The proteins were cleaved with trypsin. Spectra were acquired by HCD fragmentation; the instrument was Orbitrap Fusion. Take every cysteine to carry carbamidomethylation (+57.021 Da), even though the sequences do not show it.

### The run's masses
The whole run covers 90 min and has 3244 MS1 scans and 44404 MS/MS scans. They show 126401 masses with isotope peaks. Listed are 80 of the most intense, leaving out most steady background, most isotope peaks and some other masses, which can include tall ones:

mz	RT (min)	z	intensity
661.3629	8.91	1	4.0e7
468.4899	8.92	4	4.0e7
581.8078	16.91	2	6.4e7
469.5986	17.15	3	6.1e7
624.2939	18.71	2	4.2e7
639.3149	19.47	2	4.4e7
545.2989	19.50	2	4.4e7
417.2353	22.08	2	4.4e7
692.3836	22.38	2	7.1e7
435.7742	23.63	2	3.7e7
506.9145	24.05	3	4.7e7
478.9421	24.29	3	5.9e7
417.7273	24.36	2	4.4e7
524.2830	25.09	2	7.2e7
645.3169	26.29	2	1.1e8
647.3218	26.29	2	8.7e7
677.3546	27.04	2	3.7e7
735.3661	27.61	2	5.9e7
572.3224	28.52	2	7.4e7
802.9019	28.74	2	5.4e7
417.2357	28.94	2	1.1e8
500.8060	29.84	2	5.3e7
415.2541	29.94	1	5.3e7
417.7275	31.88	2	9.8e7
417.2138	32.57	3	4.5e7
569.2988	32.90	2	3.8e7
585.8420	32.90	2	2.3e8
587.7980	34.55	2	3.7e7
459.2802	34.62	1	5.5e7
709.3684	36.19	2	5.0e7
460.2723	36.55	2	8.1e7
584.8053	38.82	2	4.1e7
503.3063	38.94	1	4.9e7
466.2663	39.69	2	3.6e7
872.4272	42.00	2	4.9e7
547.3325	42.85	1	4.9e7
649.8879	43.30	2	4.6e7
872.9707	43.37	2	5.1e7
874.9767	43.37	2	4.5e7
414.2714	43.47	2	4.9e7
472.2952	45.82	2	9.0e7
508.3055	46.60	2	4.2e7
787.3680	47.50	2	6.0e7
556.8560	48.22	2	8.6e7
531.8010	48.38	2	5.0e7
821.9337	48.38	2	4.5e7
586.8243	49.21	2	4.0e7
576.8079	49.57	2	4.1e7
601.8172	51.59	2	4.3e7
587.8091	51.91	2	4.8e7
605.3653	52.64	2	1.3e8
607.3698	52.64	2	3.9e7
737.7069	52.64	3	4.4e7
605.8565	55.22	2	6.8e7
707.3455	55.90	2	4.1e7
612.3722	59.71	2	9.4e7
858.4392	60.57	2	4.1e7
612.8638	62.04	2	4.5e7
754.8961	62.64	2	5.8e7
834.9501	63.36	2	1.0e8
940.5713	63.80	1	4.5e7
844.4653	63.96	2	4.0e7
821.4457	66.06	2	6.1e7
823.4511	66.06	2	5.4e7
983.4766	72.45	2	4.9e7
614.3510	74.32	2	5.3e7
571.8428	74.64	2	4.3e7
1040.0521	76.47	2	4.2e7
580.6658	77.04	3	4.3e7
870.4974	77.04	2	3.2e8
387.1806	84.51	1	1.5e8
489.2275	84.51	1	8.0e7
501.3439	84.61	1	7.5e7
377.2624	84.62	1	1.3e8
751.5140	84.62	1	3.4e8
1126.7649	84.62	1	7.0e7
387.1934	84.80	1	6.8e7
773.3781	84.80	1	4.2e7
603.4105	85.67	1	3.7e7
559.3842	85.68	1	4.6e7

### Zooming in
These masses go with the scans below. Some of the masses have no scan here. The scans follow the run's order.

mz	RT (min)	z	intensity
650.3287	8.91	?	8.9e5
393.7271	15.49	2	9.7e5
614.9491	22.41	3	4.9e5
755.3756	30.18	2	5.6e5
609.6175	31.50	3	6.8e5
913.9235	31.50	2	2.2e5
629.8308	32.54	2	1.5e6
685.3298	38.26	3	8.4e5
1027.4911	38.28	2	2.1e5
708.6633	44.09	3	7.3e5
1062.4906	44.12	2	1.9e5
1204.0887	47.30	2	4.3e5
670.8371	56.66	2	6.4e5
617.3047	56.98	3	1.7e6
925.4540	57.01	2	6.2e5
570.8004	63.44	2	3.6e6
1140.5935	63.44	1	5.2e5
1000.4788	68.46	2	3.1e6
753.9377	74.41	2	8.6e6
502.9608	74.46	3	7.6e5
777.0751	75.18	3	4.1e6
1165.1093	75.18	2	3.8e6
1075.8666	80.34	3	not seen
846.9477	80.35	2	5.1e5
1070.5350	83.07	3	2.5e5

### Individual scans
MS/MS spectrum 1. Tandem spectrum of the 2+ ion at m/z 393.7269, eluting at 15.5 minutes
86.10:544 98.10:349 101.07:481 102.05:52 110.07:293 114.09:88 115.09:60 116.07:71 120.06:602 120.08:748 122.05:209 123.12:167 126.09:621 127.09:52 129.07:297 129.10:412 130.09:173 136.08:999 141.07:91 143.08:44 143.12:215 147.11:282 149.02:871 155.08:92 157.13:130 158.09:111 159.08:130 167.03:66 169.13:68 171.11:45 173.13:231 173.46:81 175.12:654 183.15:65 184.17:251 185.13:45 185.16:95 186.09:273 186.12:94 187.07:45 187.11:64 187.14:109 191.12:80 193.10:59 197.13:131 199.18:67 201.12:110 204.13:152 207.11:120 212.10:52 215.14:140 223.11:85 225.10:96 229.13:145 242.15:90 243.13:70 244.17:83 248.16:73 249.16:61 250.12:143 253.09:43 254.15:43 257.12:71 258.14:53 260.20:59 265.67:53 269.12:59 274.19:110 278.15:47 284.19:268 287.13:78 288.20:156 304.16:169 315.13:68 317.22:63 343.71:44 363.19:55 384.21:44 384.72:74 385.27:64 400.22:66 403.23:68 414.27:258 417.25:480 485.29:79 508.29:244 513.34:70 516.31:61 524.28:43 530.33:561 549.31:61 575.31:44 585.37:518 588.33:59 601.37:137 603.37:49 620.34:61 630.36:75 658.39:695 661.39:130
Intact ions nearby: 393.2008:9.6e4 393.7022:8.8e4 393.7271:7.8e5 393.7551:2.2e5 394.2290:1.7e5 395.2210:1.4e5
Peak identities: [(175.12, "y1"), (304.16, "y2"), (417.25, "y3"), (530.33, "y4"), (265.67, "y4^2"), (601.37, "y5"), (658.39, "y6"), (129.07, "b2"), (186.09, "b3"), (257.12, "b4"), (287.13, "y2-NH3"), (400.22, "y3-NH3"), (101.07, "a2"), (158.09, "a3"), (229.13, "a4"), (384.72, "precursor-H2O^2"), (242.15, "internal GAL"), (86.10, "imm L/I"), (102.05, "imm E")]
Rank 1: GAGALLER
Confidence: 95%

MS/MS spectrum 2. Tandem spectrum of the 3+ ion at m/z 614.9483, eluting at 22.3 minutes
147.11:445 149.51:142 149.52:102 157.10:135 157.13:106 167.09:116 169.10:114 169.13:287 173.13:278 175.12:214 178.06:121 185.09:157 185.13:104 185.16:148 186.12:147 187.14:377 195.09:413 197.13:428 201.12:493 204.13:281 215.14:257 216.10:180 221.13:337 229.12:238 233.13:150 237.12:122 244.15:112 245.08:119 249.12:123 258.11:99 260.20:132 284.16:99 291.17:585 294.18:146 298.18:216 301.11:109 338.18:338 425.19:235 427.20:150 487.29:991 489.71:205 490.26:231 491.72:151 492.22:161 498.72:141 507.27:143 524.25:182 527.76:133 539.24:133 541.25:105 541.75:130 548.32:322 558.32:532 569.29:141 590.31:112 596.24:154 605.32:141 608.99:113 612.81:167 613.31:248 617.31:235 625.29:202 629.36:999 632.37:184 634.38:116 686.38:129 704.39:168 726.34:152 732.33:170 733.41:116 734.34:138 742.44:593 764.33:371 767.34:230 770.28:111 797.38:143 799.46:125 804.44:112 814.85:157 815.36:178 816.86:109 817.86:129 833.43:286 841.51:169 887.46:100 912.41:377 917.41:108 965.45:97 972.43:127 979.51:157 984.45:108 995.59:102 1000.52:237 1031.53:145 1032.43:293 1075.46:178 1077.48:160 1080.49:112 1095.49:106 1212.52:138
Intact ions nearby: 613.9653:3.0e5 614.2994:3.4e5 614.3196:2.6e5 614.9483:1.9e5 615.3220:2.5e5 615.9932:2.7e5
Peak identities: [(175.12, "y1"), (338.18, "y2"), (524.25, "y4"), (625.29, "y5"), (726.34, "y6"), (797.38, "y7"), (912.41, "y8"), (1075.46, "y9"), (1212.52, "y10"), (764.33, "y13^2"), (814.85, "y14^2"), (215.14, "b2"), (732.33, "y13-CH4SO^2"), (197.13, "b2-H2O"), (298.18, "b3-H2O"), (187.14, "a2"), (815.36, "y14^2 13C")]
Rank 1: LTTPAM(+15.99)HYDATTGEYR
Confidence: 99%

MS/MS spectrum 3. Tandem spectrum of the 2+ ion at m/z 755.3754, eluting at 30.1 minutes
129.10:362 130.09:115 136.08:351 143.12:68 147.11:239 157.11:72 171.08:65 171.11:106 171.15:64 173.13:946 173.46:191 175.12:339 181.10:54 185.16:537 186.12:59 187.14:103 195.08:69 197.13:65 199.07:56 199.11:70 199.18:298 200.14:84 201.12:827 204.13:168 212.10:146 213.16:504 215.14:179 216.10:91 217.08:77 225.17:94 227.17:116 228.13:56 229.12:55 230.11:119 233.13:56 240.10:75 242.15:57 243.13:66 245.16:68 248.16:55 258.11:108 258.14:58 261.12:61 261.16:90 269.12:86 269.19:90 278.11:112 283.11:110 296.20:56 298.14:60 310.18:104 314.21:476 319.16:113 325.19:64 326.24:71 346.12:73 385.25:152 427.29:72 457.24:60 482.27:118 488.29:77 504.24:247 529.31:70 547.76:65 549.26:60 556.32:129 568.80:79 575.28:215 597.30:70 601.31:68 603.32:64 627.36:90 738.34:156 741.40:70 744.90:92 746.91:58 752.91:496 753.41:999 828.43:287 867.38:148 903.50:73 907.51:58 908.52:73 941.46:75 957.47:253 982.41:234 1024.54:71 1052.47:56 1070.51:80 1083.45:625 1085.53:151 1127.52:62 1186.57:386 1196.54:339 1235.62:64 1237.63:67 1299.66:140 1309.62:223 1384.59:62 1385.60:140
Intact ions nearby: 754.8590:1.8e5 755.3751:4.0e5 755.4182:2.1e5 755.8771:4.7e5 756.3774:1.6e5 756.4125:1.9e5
Peak identities: [(147.11, "y1"), (204.13, "y2"), (319.16, "y3"), (504.24, "y5"), (575.28, "y6"), (738.34, "y7"), (867.38, "y8"), (982.41, "y9"), (1083.45, "y10"), (1196.54, "y11"), (1309.62, "y12"), (201.12, "b2"), (314.21, "b3"), (427.29, "b4"), (129.10, "y1-H2O"), (130.09, "y1-NH3"), (186.12, "y2-H2O"), (296.20, "b3-H2O"), (173.13, "a2"), (326.24, "internal VLI"), (346.12, "internal TDE"), (136.08, "imm Y")]
Rank 1: TVLITDEYAGQDGK
Confidence: 99%

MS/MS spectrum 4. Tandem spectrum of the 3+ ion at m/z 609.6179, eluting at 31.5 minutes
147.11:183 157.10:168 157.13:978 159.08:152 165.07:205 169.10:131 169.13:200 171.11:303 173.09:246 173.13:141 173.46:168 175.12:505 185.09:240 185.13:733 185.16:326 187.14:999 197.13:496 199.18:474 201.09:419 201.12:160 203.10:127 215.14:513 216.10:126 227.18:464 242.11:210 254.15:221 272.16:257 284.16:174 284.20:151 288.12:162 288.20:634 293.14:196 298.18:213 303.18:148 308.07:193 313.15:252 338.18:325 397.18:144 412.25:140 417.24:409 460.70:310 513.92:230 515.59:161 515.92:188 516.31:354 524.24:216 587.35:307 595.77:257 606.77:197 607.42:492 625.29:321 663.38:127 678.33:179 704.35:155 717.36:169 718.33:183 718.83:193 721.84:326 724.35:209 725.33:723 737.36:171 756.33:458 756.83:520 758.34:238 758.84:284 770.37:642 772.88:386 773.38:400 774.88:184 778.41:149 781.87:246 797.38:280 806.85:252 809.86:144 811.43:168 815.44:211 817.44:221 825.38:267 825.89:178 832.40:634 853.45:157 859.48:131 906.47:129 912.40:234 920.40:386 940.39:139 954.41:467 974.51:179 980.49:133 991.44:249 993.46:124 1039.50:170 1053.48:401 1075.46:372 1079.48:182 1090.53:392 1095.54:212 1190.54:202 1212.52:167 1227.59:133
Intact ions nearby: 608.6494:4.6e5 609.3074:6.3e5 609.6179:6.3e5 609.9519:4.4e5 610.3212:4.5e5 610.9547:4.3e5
Against scan 2, this peptide measures about 15.99 Da lighter. The peaks in common include scan 2's y1, y2, y4, y5, y7, y8, y9 and y10. Shifted by that mass, divided by the ion's charge: that scan's y13^2 to 756.33, y14^2 to 806.85.
Peak identities: [(175.12, "y1"), (338.18, "y2"), (524.24, "y4"), (625.29, "y5"), (313.15, "y5^2"), (797.38, "y7"), (912.40, "y8"), (1075.46, "y9"), (1212.52, "y10"), (606.77, "y10^2"), (756.33, "y13^2"), (806.85, "y14^2"), (215.14, "b2"), (197.13, "b2-H2O"), (298.18, "b3-H2O"), (187.14, "a2"), (288.12, "internal DAT"), (756.83, "y13^2 13C")]
Rank 1: LTTPAMHYDATTGEYR
Confidence: 99%

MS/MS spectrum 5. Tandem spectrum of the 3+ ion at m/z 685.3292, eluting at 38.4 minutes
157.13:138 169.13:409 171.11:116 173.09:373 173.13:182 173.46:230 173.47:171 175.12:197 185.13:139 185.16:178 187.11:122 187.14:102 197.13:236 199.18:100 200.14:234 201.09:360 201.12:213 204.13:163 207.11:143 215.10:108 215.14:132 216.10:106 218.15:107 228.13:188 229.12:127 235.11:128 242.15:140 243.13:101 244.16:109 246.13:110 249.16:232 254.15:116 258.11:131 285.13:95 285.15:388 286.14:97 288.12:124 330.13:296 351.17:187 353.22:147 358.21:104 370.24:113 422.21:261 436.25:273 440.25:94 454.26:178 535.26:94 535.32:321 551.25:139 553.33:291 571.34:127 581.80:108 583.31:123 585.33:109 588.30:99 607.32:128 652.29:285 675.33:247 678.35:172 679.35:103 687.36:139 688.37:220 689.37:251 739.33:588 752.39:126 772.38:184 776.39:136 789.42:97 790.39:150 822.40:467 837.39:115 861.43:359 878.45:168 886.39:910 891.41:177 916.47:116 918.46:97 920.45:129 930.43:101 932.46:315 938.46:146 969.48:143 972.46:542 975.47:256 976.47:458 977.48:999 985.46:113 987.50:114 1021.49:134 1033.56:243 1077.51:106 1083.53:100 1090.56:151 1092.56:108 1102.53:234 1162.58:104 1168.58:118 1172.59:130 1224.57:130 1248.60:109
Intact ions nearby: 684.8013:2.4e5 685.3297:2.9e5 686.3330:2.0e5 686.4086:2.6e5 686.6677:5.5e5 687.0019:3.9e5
Peak identities: [(204.13, "y2"), (351.17, "y3"), (422.21, "y4"), (551.25, "y5"), (652.29, "y6"), (739.33, "y7"), (886.39, "y8"), (985.46, "y9"), (201.09, "b2"), (288.12, "b3"), (972.46, "b9"), (535.26, "b10^2"), (1168.58, "b11"), (187.11, "y2-NH3"), (358.21, "y4-CH4SO"), (588.30, "y6-CH4SO"), (675.33, "y7-CH4SO"), (822.40, "y8-CH4SO"), (173.09, "a2")]
Rank 1: AESLKDVNDPVFSTEAM(+15.99)GK
Confidence: 99%

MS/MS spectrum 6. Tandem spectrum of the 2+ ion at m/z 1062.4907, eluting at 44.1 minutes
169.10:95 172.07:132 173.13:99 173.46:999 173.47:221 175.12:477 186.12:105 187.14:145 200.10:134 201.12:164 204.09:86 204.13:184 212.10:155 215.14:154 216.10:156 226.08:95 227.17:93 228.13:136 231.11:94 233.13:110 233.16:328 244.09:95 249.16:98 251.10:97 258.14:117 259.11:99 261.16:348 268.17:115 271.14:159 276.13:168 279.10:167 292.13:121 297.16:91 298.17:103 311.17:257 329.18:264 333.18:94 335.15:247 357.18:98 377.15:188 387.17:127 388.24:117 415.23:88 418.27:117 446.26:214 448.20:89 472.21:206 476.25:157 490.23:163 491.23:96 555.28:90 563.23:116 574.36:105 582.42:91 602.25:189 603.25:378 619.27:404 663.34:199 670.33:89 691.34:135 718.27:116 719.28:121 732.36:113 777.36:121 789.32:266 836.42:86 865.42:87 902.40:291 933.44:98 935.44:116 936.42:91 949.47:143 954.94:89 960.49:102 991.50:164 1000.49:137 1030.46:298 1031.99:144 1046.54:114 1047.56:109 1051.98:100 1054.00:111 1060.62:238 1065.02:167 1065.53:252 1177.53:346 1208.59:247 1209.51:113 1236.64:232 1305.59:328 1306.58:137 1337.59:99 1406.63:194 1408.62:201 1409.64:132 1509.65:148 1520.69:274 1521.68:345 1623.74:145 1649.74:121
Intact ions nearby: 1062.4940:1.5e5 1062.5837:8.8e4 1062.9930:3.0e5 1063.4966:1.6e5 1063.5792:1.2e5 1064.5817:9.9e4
Peak identities: [(175.12, "y1"), (335.15, "y2"), (472.21, "y3"), (603.25, "y4"), (718.27, "y5"), (789.32, "y6"), (902.40, "y7"), (1030.46, "y8"), (1177.53, "y9"), (1305.59, "y10"), (1406.63, "y11"), (1520.69, "y12"), (201.12, "b2"), (329.18, "b3"), (476.25, "b4"), (311.17, "b3-H2O"), (173.13, "a2"), (1054.00, "precursor-NH3^2"), (491.23, "internal SQFQ"), (1521.68, "y12 13C")]
Rank 1: LSQFQNTQFQLADMHCR
Confidence: 99%

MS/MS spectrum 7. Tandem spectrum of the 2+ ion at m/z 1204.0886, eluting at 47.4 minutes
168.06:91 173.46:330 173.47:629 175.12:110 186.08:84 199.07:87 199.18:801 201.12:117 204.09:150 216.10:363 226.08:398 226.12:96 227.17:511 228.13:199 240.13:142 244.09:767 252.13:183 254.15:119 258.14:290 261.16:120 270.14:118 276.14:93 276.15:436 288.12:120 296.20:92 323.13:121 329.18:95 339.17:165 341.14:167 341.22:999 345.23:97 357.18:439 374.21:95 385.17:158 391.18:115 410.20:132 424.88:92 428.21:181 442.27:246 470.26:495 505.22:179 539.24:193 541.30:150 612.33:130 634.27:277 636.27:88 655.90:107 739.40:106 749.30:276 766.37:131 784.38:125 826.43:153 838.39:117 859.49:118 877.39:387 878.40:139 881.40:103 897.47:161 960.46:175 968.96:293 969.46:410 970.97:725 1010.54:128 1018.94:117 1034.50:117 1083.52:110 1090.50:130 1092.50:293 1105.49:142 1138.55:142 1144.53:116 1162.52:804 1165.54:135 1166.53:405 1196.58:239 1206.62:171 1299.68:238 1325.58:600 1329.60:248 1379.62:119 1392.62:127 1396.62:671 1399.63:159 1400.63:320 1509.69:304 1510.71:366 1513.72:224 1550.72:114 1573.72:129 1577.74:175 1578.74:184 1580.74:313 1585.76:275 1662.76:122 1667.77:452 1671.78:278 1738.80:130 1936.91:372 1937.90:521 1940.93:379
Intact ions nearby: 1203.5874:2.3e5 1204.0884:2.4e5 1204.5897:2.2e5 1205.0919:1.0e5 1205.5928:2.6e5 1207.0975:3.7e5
Peak identities: [(276.15, "y2"), (391.18, "y3"), (505.22, "y4"), (634.27, "y5"), (749.30, "y6"), (877.39, "y7"), (1105.49, "y9"), (1162.52, "y10"), (1325.58, "y11"), (1396.62, "y12"), (1509.69, "y13"), (1580.74, "y14"), (1667.77, "y15"), (1738.80, "y16"), (1936.91, "y18"), (968.96, "y18^2"), (1090.50, "y20^2"), (227.17, "b2"), (341.22, "b3"), (470.26, "b4"), (739.40, "b7"), (826.43, "b8"), (897.47, "b9"), (1010.54, "b10"), (258.14, "y2-H2O"), (199.18, "a2"), (442.27, "a4"), (216.10, "internal NE-CO"), (226.08, "internal NE-H2O"), (228.13, "internal IN"), (244.09, "internal NE"), (252.13, "internal PTA-H2O"), (270.14, "internal PTA"), (323.13, "internal NEP-H2O"), (339.17, "internal INE-H2O"), (341.14, "internal NEP"), (357.18, "internal INE"), (428.21, "internal PTASA"), (541.30, "internal PTASAL"), (969.46, "y18^2 13C"), (1510.71, "y13 13C"), (1937.90, "y18 13C")]
Rank 1: IINEPTASALAYGLDKDENDEK isolated at M+1
Confidence: 99%

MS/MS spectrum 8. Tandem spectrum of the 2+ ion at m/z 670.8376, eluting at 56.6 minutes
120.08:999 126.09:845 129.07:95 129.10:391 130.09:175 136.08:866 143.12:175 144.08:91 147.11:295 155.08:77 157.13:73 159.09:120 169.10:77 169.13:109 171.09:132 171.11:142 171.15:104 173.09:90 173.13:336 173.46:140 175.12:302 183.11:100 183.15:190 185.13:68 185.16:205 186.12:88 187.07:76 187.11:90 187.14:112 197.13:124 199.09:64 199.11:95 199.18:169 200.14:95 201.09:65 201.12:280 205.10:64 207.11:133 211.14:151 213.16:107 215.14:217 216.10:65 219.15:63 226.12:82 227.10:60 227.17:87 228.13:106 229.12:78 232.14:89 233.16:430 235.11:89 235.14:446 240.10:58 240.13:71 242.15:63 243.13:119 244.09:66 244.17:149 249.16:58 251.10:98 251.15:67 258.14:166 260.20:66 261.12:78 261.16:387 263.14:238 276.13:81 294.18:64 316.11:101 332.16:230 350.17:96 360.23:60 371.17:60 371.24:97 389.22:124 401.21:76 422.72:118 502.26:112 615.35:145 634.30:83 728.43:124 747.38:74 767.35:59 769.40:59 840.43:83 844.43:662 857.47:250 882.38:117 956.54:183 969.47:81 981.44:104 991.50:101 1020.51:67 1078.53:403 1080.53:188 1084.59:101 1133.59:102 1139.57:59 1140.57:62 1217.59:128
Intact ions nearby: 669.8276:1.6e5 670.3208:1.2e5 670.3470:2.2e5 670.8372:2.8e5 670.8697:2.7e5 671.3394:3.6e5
Peak identities: [(147.11, "y1"), (389.22, "y4"), (767.35, "y7"), (882.38, "y8"), (981.44, "y9"), (261.16, "b2"), (360.23, "b3"), (1080.53, "b10"), (129.10, "y1-H2O"), (130.09, "y1-NH3"), (233.16, "a2"), (120.08, "imm F")]
Rank 1: LFVVDAFCGANK
Confidence: 99%

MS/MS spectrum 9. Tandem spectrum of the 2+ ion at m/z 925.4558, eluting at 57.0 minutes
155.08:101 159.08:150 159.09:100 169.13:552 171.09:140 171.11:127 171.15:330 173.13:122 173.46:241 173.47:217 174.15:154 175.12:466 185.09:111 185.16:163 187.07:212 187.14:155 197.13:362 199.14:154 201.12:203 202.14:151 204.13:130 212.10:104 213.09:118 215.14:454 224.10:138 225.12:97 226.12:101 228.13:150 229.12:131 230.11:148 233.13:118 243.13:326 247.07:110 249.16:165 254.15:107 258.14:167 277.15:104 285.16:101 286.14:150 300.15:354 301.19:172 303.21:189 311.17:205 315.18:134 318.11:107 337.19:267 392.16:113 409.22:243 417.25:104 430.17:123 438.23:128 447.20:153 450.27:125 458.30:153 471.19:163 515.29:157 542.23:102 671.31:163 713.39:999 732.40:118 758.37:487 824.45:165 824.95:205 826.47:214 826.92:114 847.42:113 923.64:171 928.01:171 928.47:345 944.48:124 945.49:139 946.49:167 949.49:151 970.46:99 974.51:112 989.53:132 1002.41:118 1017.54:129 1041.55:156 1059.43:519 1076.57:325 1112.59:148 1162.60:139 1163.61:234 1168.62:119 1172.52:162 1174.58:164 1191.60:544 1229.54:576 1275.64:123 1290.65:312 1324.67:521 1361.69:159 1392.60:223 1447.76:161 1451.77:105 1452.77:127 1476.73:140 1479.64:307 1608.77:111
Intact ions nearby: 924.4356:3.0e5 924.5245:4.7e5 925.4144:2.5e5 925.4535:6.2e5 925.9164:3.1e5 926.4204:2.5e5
Peak identities: [(303.21, "y2"), (515.29, "y4"), (713.39, "y6"), (826.47, "y7"), (989.53, "y8"), (1076.57, "y9"), (1191.60, "y10"), (1290.65, "y11"), (1361.69, "y12"), (1476.73, "y13"), (243.13, "b2"), (1174.58, "y10-NH3"), (225.12, "b2-H2O"), (471.19, "b4-H2O"), (542.23, "b5-H2O"), (215.14, "a2"), (286.14, "internal DAV"), (318.11, "internal MDA")]
Rank 1: ELMDAVDSYIPTPDRK
Confidence: 99%

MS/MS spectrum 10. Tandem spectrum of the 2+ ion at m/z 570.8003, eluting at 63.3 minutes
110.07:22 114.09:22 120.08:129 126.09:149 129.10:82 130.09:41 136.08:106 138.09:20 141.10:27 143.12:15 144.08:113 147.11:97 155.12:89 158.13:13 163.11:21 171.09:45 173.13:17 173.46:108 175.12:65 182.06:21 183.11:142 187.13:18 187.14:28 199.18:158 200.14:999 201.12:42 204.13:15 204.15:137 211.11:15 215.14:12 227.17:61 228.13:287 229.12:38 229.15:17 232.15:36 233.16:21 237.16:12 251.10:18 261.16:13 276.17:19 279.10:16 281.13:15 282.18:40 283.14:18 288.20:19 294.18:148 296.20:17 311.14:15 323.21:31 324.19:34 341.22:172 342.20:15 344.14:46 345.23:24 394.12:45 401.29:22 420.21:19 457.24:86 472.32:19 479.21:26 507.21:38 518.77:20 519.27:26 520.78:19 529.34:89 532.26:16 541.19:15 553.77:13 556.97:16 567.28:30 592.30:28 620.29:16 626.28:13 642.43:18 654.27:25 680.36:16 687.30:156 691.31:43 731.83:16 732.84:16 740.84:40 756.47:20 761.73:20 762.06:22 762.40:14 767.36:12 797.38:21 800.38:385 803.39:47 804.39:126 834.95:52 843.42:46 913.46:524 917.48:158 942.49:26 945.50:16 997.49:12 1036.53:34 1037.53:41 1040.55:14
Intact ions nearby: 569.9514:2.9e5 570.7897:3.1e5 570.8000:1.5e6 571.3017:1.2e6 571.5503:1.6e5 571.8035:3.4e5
Peak identities: [(147.11, "y1"), (294.18, "y2"), (457.24, "y3"), (687.30, "y5"), (800.38, "y6"), (913.46, "y7"), (228.13, "b2"), (341.22, "b3"), (129.10, "y1-H2O"), (130.09, "y1-NH3"), (276.17, "y2-H2O"), (211.11, "b2-NH3"), (323.21, "b3-H2O"), (324.19, "b3-NH3"), (200.14, "a2"), (199.18, "internal LL-CO"), (201.12, "internal LD-CO"), (227.17, "internal LL"), (229.12, "internal LD"), (251.10, "internal DY-CO"), (279.10, "internal DY"), (283.14, "internal YF-CO"), (311.14, "internal YF"), (342.20, "internal LLD"), (344.14, "internal LDD"), (394.12, "internal DDY"), (507.21, "internal LDDY"), (541.19, "internal DDYF"), (120.08, "imm F"), (136.08, "imm Y")]
Rank 1: NLLLDDYFK
Confidence: 99%

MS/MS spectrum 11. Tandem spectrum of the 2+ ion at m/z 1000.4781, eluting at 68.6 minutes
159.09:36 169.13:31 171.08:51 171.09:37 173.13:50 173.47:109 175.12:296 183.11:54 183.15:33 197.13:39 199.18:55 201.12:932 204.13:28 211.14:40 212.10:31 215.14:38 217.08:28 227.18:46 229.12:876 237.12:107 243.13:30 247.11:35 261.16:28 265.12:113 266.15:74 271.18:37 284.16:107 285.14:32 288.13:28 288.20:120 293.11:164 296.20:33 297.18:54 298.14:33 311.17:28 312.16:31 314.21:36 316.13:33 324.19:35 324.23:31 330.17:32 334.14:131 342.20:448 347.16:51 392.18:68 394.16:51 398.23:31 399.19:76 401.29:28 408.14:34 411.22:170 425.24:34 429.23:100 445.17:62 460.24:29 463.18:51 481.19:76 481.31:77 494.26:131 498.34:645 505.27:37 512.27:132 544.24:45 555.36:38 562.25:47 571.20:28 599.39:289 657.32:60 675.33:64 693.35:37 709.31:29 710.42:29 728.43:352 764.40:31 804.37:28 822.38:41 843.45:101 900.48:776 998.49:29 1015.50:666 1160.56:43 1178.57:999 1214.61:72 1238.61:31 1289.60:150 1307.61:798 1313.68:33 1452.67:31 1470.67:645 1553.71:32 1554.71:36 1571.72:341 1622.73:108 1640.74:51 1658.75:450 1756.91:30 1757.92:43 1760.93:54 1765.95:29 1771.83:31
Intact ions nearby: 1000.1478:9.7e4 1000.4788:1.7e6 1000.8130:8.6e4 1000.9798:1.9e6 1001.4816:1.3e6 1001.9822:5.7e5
Peak identities: [(175.12, "y1"), (288.20, "y2"), (401.29, "y3"), (498.34, "y4"), (599.39, "y5"), (728.43, "y6"), (843.45, "y7"), (900.48, "y8"), (1015.50, "y9"), (1178.57, "y10"), (1307.61, "y11"), (1470.67, "y12"), (1571.72, "y13"), (1658.75, "y14"), (1771.83, "y15"), (229.12, "b2"), (342.20, "b3"), (429.23, "b4"), (693.35, "b6"), (822.38, "b7"), (271.18, "y2-NH3"), (481.31, "y4-NH3"), (710.42, "y6-H2O"), (1160.56, "y10-H2O"), (1289.60, "y11-H2O"), (1452.67, "y12-H2O"), (1553.71, "y13-H2O"), (1640.74, "y14-H2O"), (324.19, "b3-H2O"), (411.22, "b4-H2O"), (512.27, "b5-H2O"), (675.33, "b6-H2O"), (804.37, "b7-H2O"), (201.12, "a2"), (314.21, "a3"), (183.15, "internal PI-CO"), (199.18, "internal LL-CO"), (211.14, "internal PI"), (227.18, "internal LL"), (237.12, "internal TY-CO"), (247.11, "internal TY-H2O"), (265.12, "internal TY"), (293.11, "internal YE"), (324.23, "internal PII"), (394.16, "internal TYE"), (408.14, "internal EYD"), (481.19, "internal STYE"), (571.20, "internal YEYD"), (1554.71, "y13-H2O 13C")]
Rank 1: DLLSTYEYDGDETPIIR
Confidence: 99%

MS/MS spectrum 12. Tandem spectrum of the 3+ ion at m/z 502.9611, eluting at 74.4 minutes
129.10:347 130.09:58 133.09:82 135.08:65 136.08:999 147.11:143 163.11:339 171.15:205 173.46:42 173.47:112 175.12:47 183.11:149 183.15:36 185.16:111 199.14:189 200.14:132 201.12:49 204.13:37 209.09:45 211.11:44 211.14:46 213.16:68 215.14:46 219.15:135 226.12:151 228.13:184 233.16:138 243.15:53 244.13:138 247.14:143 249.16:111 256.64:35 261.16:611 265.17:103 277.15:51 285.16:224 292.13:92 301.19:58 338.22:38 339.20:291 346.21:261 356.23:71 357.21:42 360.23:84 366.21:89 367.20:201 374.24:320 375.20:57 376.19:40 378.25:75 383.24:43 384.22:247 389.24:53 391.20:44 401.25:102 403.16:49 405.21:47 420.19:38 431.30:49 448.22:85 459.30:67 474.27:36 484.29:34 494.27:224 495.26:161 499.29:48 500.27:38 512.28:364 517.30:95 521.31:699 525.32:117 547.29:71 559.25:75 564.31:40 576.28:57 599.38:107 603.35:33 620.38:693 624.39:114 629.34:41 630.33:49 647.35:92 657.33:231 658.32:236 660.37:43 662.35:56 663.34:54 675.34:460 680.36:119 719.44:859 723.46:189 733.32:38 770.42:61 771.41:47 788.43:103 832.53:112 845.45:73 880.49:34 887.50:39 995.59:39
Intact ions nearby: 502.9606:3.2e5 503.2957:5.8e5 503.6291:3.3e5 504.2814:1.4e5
Peak identities: [(147.11, "y1"), (261.16, "y2"), (374.24, "y3"), (521.31, "y4"), (620.38, "y5"), (719.44, "y6"), (360.23, "y6^2"), (832.53, "y7"), (995.59, "y8"), (228.13, "b2"), (285.16, "b3"), (384.22, "b4"), (512.28, "b5"), (675.34, "b6"), (788.43, "b7"), (887.50, "b8"), (129.10, "y1-H2O"), (130.09, "y1-NH3"), (243.15, "y2-H2O"), (244.13, "y2-NH3"), (356.23, "y3-H2O"), (357.21, "y3-NH3"), (603.35, "y5-NH3"), (211.11, "b2-NH3"), (366.21, "b4-H2O"), (367.20, "b4-NH3"), (494.27, "b5-H2O"), (495.26, "b5-NH3"), (657.33, "b6-H2O"), (658.32, "b6-NH3"), (770.42, "b7-H2O"), (771.41, "b7-NH3"), (200.14, "a2"), (484.29, "a5"), (647.35, "a6"), (171.15, "internal VV-CO"), (185.16, "internal IV-CO"), (199.14, "internal VV"), (213.16, "internal IV"), (219.15, "internal VF-CO"), (247.14, "internal VF"), (249.16, "internal YI-CO"), (277.15, "internal YI"), (292.13, "internal QY"), (346.21, "internal VVF"), (375.20, "internal FLN"), (391.20, "internal VQY"), (405.21, "internal QYI"), (448.22, "internal GVQY"), (459.30, "internal IVVF"), (474.27, "internal VFLN"), (136.08, "imm Y")]
Rank 1: QVGVQYIVVFLNK
Confidence: 99%

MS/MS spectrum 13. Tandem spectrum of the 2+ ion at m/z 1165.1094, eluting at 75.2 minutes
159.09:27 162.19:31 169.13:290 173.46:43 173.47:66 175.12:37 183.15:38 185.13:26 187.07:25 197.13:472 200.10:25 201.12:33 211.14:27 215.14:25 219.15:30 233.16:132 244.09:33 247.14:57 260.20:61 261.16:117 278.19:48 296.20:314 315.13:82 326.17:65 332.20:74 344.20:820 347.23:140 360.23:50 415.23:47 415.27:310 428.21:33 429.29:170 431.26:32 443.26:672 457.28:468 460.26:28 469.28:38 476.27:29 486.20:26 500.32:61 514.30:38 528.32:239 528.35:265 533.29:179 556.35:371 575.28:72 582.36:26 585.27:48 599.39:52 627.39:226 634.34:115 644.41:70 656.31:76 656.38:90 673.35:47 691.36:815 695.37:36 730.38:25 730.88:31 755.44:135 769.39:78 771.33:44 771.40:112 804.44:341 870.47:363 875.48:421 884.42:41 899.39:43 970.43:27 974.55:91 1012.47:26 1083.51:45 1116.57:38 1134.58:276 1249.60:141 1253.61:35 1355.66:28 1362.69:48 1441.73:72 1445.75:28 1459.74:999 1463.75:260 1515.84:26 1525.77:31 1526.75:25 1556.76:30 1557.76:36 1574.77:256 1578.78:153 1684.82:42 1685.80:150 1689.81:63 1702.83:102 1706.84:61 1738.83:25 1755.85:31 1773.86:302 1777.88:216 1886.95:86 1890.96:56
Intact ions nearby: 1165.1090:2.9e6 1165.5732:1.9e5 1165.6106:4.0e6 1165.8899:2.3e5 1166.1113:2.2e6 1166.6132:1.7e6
Peak identities: [(260.20, "y2"), (347.23, "y3"), (476.27, "y4"), (533.29, "y5"), (634.34, "y6"), (691.36, "y7"), (804.44, "y8"), (875.48, "y9"), (974.55, "y10"), (1134.58, "y11"), (1249.60, "y12"), (1362.69, "y13"), (1459.74, "y14"), (730.38, "y14^2"), (1574.77, "y15"), (1702.83, "y16"), (1773.86, "y17"), (1886.95, "y18"), (197.13, "b2"), (296.20, "b3"), (443.26, "b4"), (556.35, "b5"), (627.39, "b6"), (755.44, "b7"), (870.47, "b8"), (1355.66, "b12"), (1525.77, "b14"), (673.35, "y7-H2O"), (1116.57, "y11-H2O"), (1441.73, "y14-H2O"), (1556.76, "y15-H2O"), (1684.82, "y16-H2O"), (1685.80, "y16-NH3"), (1755.85, "y17-H2O"), (278.19, "b3-H2O"), (169.13, "a2"), (415.27, "a4"), (528.35, "a5"), (599.39, "a6"), (183.15, "internal PL-CO"), (185.13, "internal IA"), (187.07, "internal GE"), (200.10, "internal AQ"), (201.12, "internal SL"), (211.14, "internal PL"), (219.15, "internal VF-CO"), (233.16, "internal FI-CO"), (244.09, "internal QD"), (247.14, "internal VF"), (261.16, "internal FI"), (315.13, "internal AQD"), (326.17, "internal DPL"), (332.20, "internal FIA"), (344.20, "internal PVF"), (360.23, "internal VFI"), (428.21, "internal IAQD"), (431.26, "internal VFIA"), (457.28, "internal PVFI"), (460.26, "internal FIAQ"), (486.20, "internal PLDC"), (528.32, "internal PVFIA"), (585.27, "internal PLDCV"), (656.31, "internal PLDCVA"), (656.38, "internal PVFIAQ"), (730.88, "y14^2 13C"), (1557.76, "y15-H2O 13C")]
Rank 1: VPVFIAQDPLDCVAIGTGESLK
Confidence: 99%

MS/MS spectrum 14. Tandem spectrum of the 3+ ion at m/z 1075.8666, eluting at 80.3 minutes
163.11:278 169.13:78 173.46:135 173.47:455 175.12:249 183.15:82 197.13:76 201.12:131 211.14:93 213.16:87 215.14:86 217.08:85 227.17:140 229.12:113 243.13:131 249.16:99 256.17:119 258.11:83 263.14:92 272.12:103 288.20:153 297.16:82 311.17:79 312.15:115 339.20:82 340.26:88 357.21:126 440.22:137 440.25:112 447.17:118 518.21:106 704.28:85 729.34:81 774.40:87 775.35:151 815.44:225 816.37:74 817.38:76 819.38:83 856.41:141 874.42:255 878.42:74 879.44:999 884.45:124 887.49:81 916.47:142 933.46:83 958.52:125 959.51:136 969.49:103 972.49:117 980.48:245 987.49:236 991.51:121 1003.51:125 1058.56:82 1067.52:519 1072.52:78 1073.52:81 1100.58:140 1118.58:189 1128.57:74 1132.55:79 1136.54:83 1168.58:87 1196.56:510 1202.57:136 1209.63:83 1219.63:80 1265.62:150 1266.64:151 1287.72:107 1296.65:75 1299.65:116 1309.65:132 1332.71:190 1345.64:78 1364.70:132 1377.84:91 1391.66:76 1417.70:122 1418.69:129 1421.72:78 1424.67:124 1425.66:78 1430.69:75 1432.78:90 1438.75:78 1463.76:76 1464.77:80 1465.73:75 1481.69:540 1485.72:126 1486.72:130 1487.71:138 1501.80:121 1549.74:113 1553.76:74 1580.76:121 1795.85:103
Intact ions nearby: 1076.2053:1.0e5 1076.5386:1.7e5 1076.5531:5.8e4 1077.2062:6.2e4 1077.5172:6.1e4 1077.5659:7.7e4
Peak identities: [(175.12, "y1"), (288.20, "y2"), (879.44, "y7"), (440.22, "y7^2"), (980.48, "y8"), (1067.52, "y9"), (1196.56, "y10"), (1309.65, "y11"), (1424.67, "y12"), (1481.69, "y13"), (1580.76, "y14"), (1795.85, "y17"), (256.17, "b3"), (357.21, "b4"), (775.35, "b8"), (874.42, "b9"), (987.49, "b10"), (1100.58, "b11"), (815.44, "y7-CH4SO"), (1417.70, "y13-CH4SO"), (339.20, "b4-H2O"), (440.25, "b5-H2O"), (856.41, "b9-H2O"), (969.49, "b10-H2O"), (272.12, "internal VGD"), (1418.69, "y13-CH4SO 13C")]
Rank 1: AALTTDSDVIISEIGGTVGDIESTPFM(+15.99)EAIR isolated at M+1
Confidence: 99%

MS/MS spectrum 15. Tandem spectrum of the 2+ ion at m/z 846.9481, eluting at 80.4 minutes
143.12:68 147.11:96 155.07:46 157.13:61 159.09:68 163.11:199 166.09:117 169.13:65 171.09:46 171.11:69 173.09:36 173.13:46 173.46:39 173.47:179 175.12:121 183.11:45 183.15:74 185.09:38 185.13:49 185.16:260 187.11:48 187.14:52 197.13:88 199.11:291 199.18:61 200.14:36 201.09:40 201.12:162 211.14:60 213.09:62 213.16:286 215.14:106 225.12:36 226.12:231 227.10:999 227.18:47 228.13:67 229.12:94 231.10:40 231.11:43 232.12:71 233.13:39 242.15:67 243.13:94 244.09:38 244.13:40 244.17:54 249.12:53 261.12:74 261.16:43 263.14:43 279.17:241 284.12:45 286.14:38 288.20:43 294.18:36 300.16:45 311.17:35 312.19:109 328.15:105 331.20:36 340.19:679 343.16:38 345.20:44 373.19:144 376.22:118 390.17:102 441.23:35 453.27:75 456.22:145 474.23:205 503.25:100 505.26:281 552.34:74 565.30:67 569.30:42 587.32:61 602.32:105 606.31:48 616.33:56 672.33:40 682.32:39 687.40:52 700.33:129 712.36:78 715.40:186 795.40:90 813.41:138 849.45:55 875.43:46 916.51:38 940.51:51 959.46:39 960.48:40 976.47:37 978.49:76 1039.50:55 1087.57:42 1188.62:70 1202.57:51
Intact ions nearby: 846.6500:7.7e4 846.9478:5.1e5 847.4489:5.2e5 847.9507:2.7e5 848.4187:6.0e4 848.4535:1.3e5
Peak identities: [(166.09, "y1"), (279.17, "y2"), (505.26, "y4"), (606.31, "y5"), (978.49, "y8"), (213.16, "b2"), (376.22, "b3"), (602.32, "b5"), (715.40, "b6"), (940.51, "b8"), (1087.57, "b9"), (1188.62, "b10"), (261.16, "y2-H2O"), (960.48, "y8-H2O"), (185.16, "a2"), (687.40, "a6")]
Rank 1: IVYPELPQFTPEIF
Confidence: 99%

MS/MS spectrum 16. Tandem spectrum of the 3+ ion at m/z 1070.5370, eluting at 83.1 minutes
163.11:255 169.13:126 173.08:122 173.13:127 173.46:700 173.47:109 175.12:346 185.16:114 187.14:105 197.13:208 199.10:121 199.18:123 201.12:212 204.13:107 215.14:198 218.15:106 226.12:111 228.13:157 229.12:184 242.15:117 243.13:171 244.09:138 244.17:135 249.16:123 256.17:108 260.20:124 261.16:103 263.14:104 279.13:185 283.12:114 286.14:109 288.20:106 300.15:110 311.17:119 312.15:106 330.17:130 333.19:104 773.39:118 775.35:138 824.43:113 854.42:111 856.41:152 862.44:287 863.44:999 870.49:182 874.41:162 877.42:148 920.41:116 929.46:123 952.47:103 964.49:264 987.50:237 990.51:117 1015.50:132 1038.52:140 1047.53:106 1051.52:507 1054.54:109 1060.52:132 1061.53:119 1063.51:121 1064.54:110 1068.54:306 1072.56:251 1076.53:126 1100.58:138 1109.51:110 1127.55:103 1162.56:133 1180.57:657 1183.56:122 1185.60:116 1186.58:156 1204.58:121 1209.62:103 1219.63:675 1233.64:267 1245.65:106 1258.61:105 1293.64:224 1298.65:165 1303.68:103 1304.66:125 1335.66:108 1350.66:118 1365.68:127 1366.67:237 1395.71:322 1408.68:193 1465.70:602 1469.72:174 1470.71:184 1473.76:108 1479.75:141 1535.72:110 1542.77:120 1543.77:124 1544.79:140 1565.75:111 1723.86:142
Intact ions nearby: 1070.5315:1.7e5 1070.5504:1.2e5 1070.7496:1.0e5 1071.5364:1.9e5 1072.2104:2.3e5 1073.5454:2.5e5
Peak identities: [(175.12, "y1"), (288.20, "y2"), (863.44, "y7"), (964.49, "y8"), (1051.52, "y9"), (1180.57, "y10"), (1293.64, "y11"), (1408.68, "y12"), (1465.70, "y13"), (256.17, "b3"), (775.35, "b8"), (874.41, "b9"), (987.50, "b10"), (1100.58, "b11"), (1543.77, "b16"), (1162.56, "y10-H2O"), (856.41, "b9-H2O"), (1298.65, "b13-H2O"), (228.13, "internal IGG"), (286.14, "internal GDI"), (300.15, "internal EIG"), (312.15, "internal ISE-H2O"), (330.17, "internal ISE")]
Rank 1: AALTTDSDVIISEIGGTVGDIESTPFMEAIR isolated at M+1
Confidence: 99%

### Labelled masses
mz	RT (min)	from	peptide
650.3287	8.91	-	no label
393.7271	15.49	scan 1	GAGALLER
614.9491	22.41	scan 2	LTTPAM(+15.99)HYDATTGEYR
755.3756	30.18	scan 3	TVLITDEYAGQDGK
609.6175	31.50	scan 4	LTTPAMHYDATTGEYR
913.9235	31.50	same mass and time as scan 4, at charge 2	LTTPAMHYDATTGEYR
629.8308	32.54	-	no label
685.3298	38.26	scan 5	AESLKDVNDPVFSTEAM(+15.99)GK
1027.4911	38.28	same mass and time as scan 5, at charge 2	AESLKDVNDPVFSTEAM(+15.99)GK
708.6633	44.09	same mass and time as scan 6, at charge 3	LSQFQNTQFQLADMHCR
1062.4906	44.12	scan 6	LSQFQNTQFQLADMHCR
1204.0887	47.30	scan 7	IINEPTASALAYGLDKDENDEK isolated at M+1
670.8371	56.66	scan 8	LFVVDAFCGANK
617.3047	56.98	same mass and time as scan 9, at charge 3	ELMDAVDSYIPTPDRK
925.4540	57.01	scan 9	ELMDAVDSYIPTPDRK
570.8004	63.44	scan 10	NLLLDDYFK
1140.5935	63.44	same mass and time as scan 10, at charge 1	NLLLDDYFK
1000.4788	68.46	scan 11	DLLSTYEYDGDETPIIR
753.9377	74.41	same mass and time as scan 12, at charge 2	QVGVQYIVVFLNK
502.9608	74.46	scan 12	QVGVQYIVVFLNK
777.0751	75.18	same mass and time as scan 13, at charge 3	VPVFIAQDPLDCVAIGTGESLK
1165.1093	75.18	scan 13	VPVFIAQDPLDCVAIGTGESLK
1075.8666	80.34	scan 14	AALTTDSDVIISEIGGTVGDIESTPFM(+15.99)EAIR isolated at M+1
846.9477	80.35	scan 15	IVYPELPQFTPEIF
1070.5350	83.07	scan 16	AALTTDSDVIISEIGGTVGDIESTPFMEAIR isolated at M+1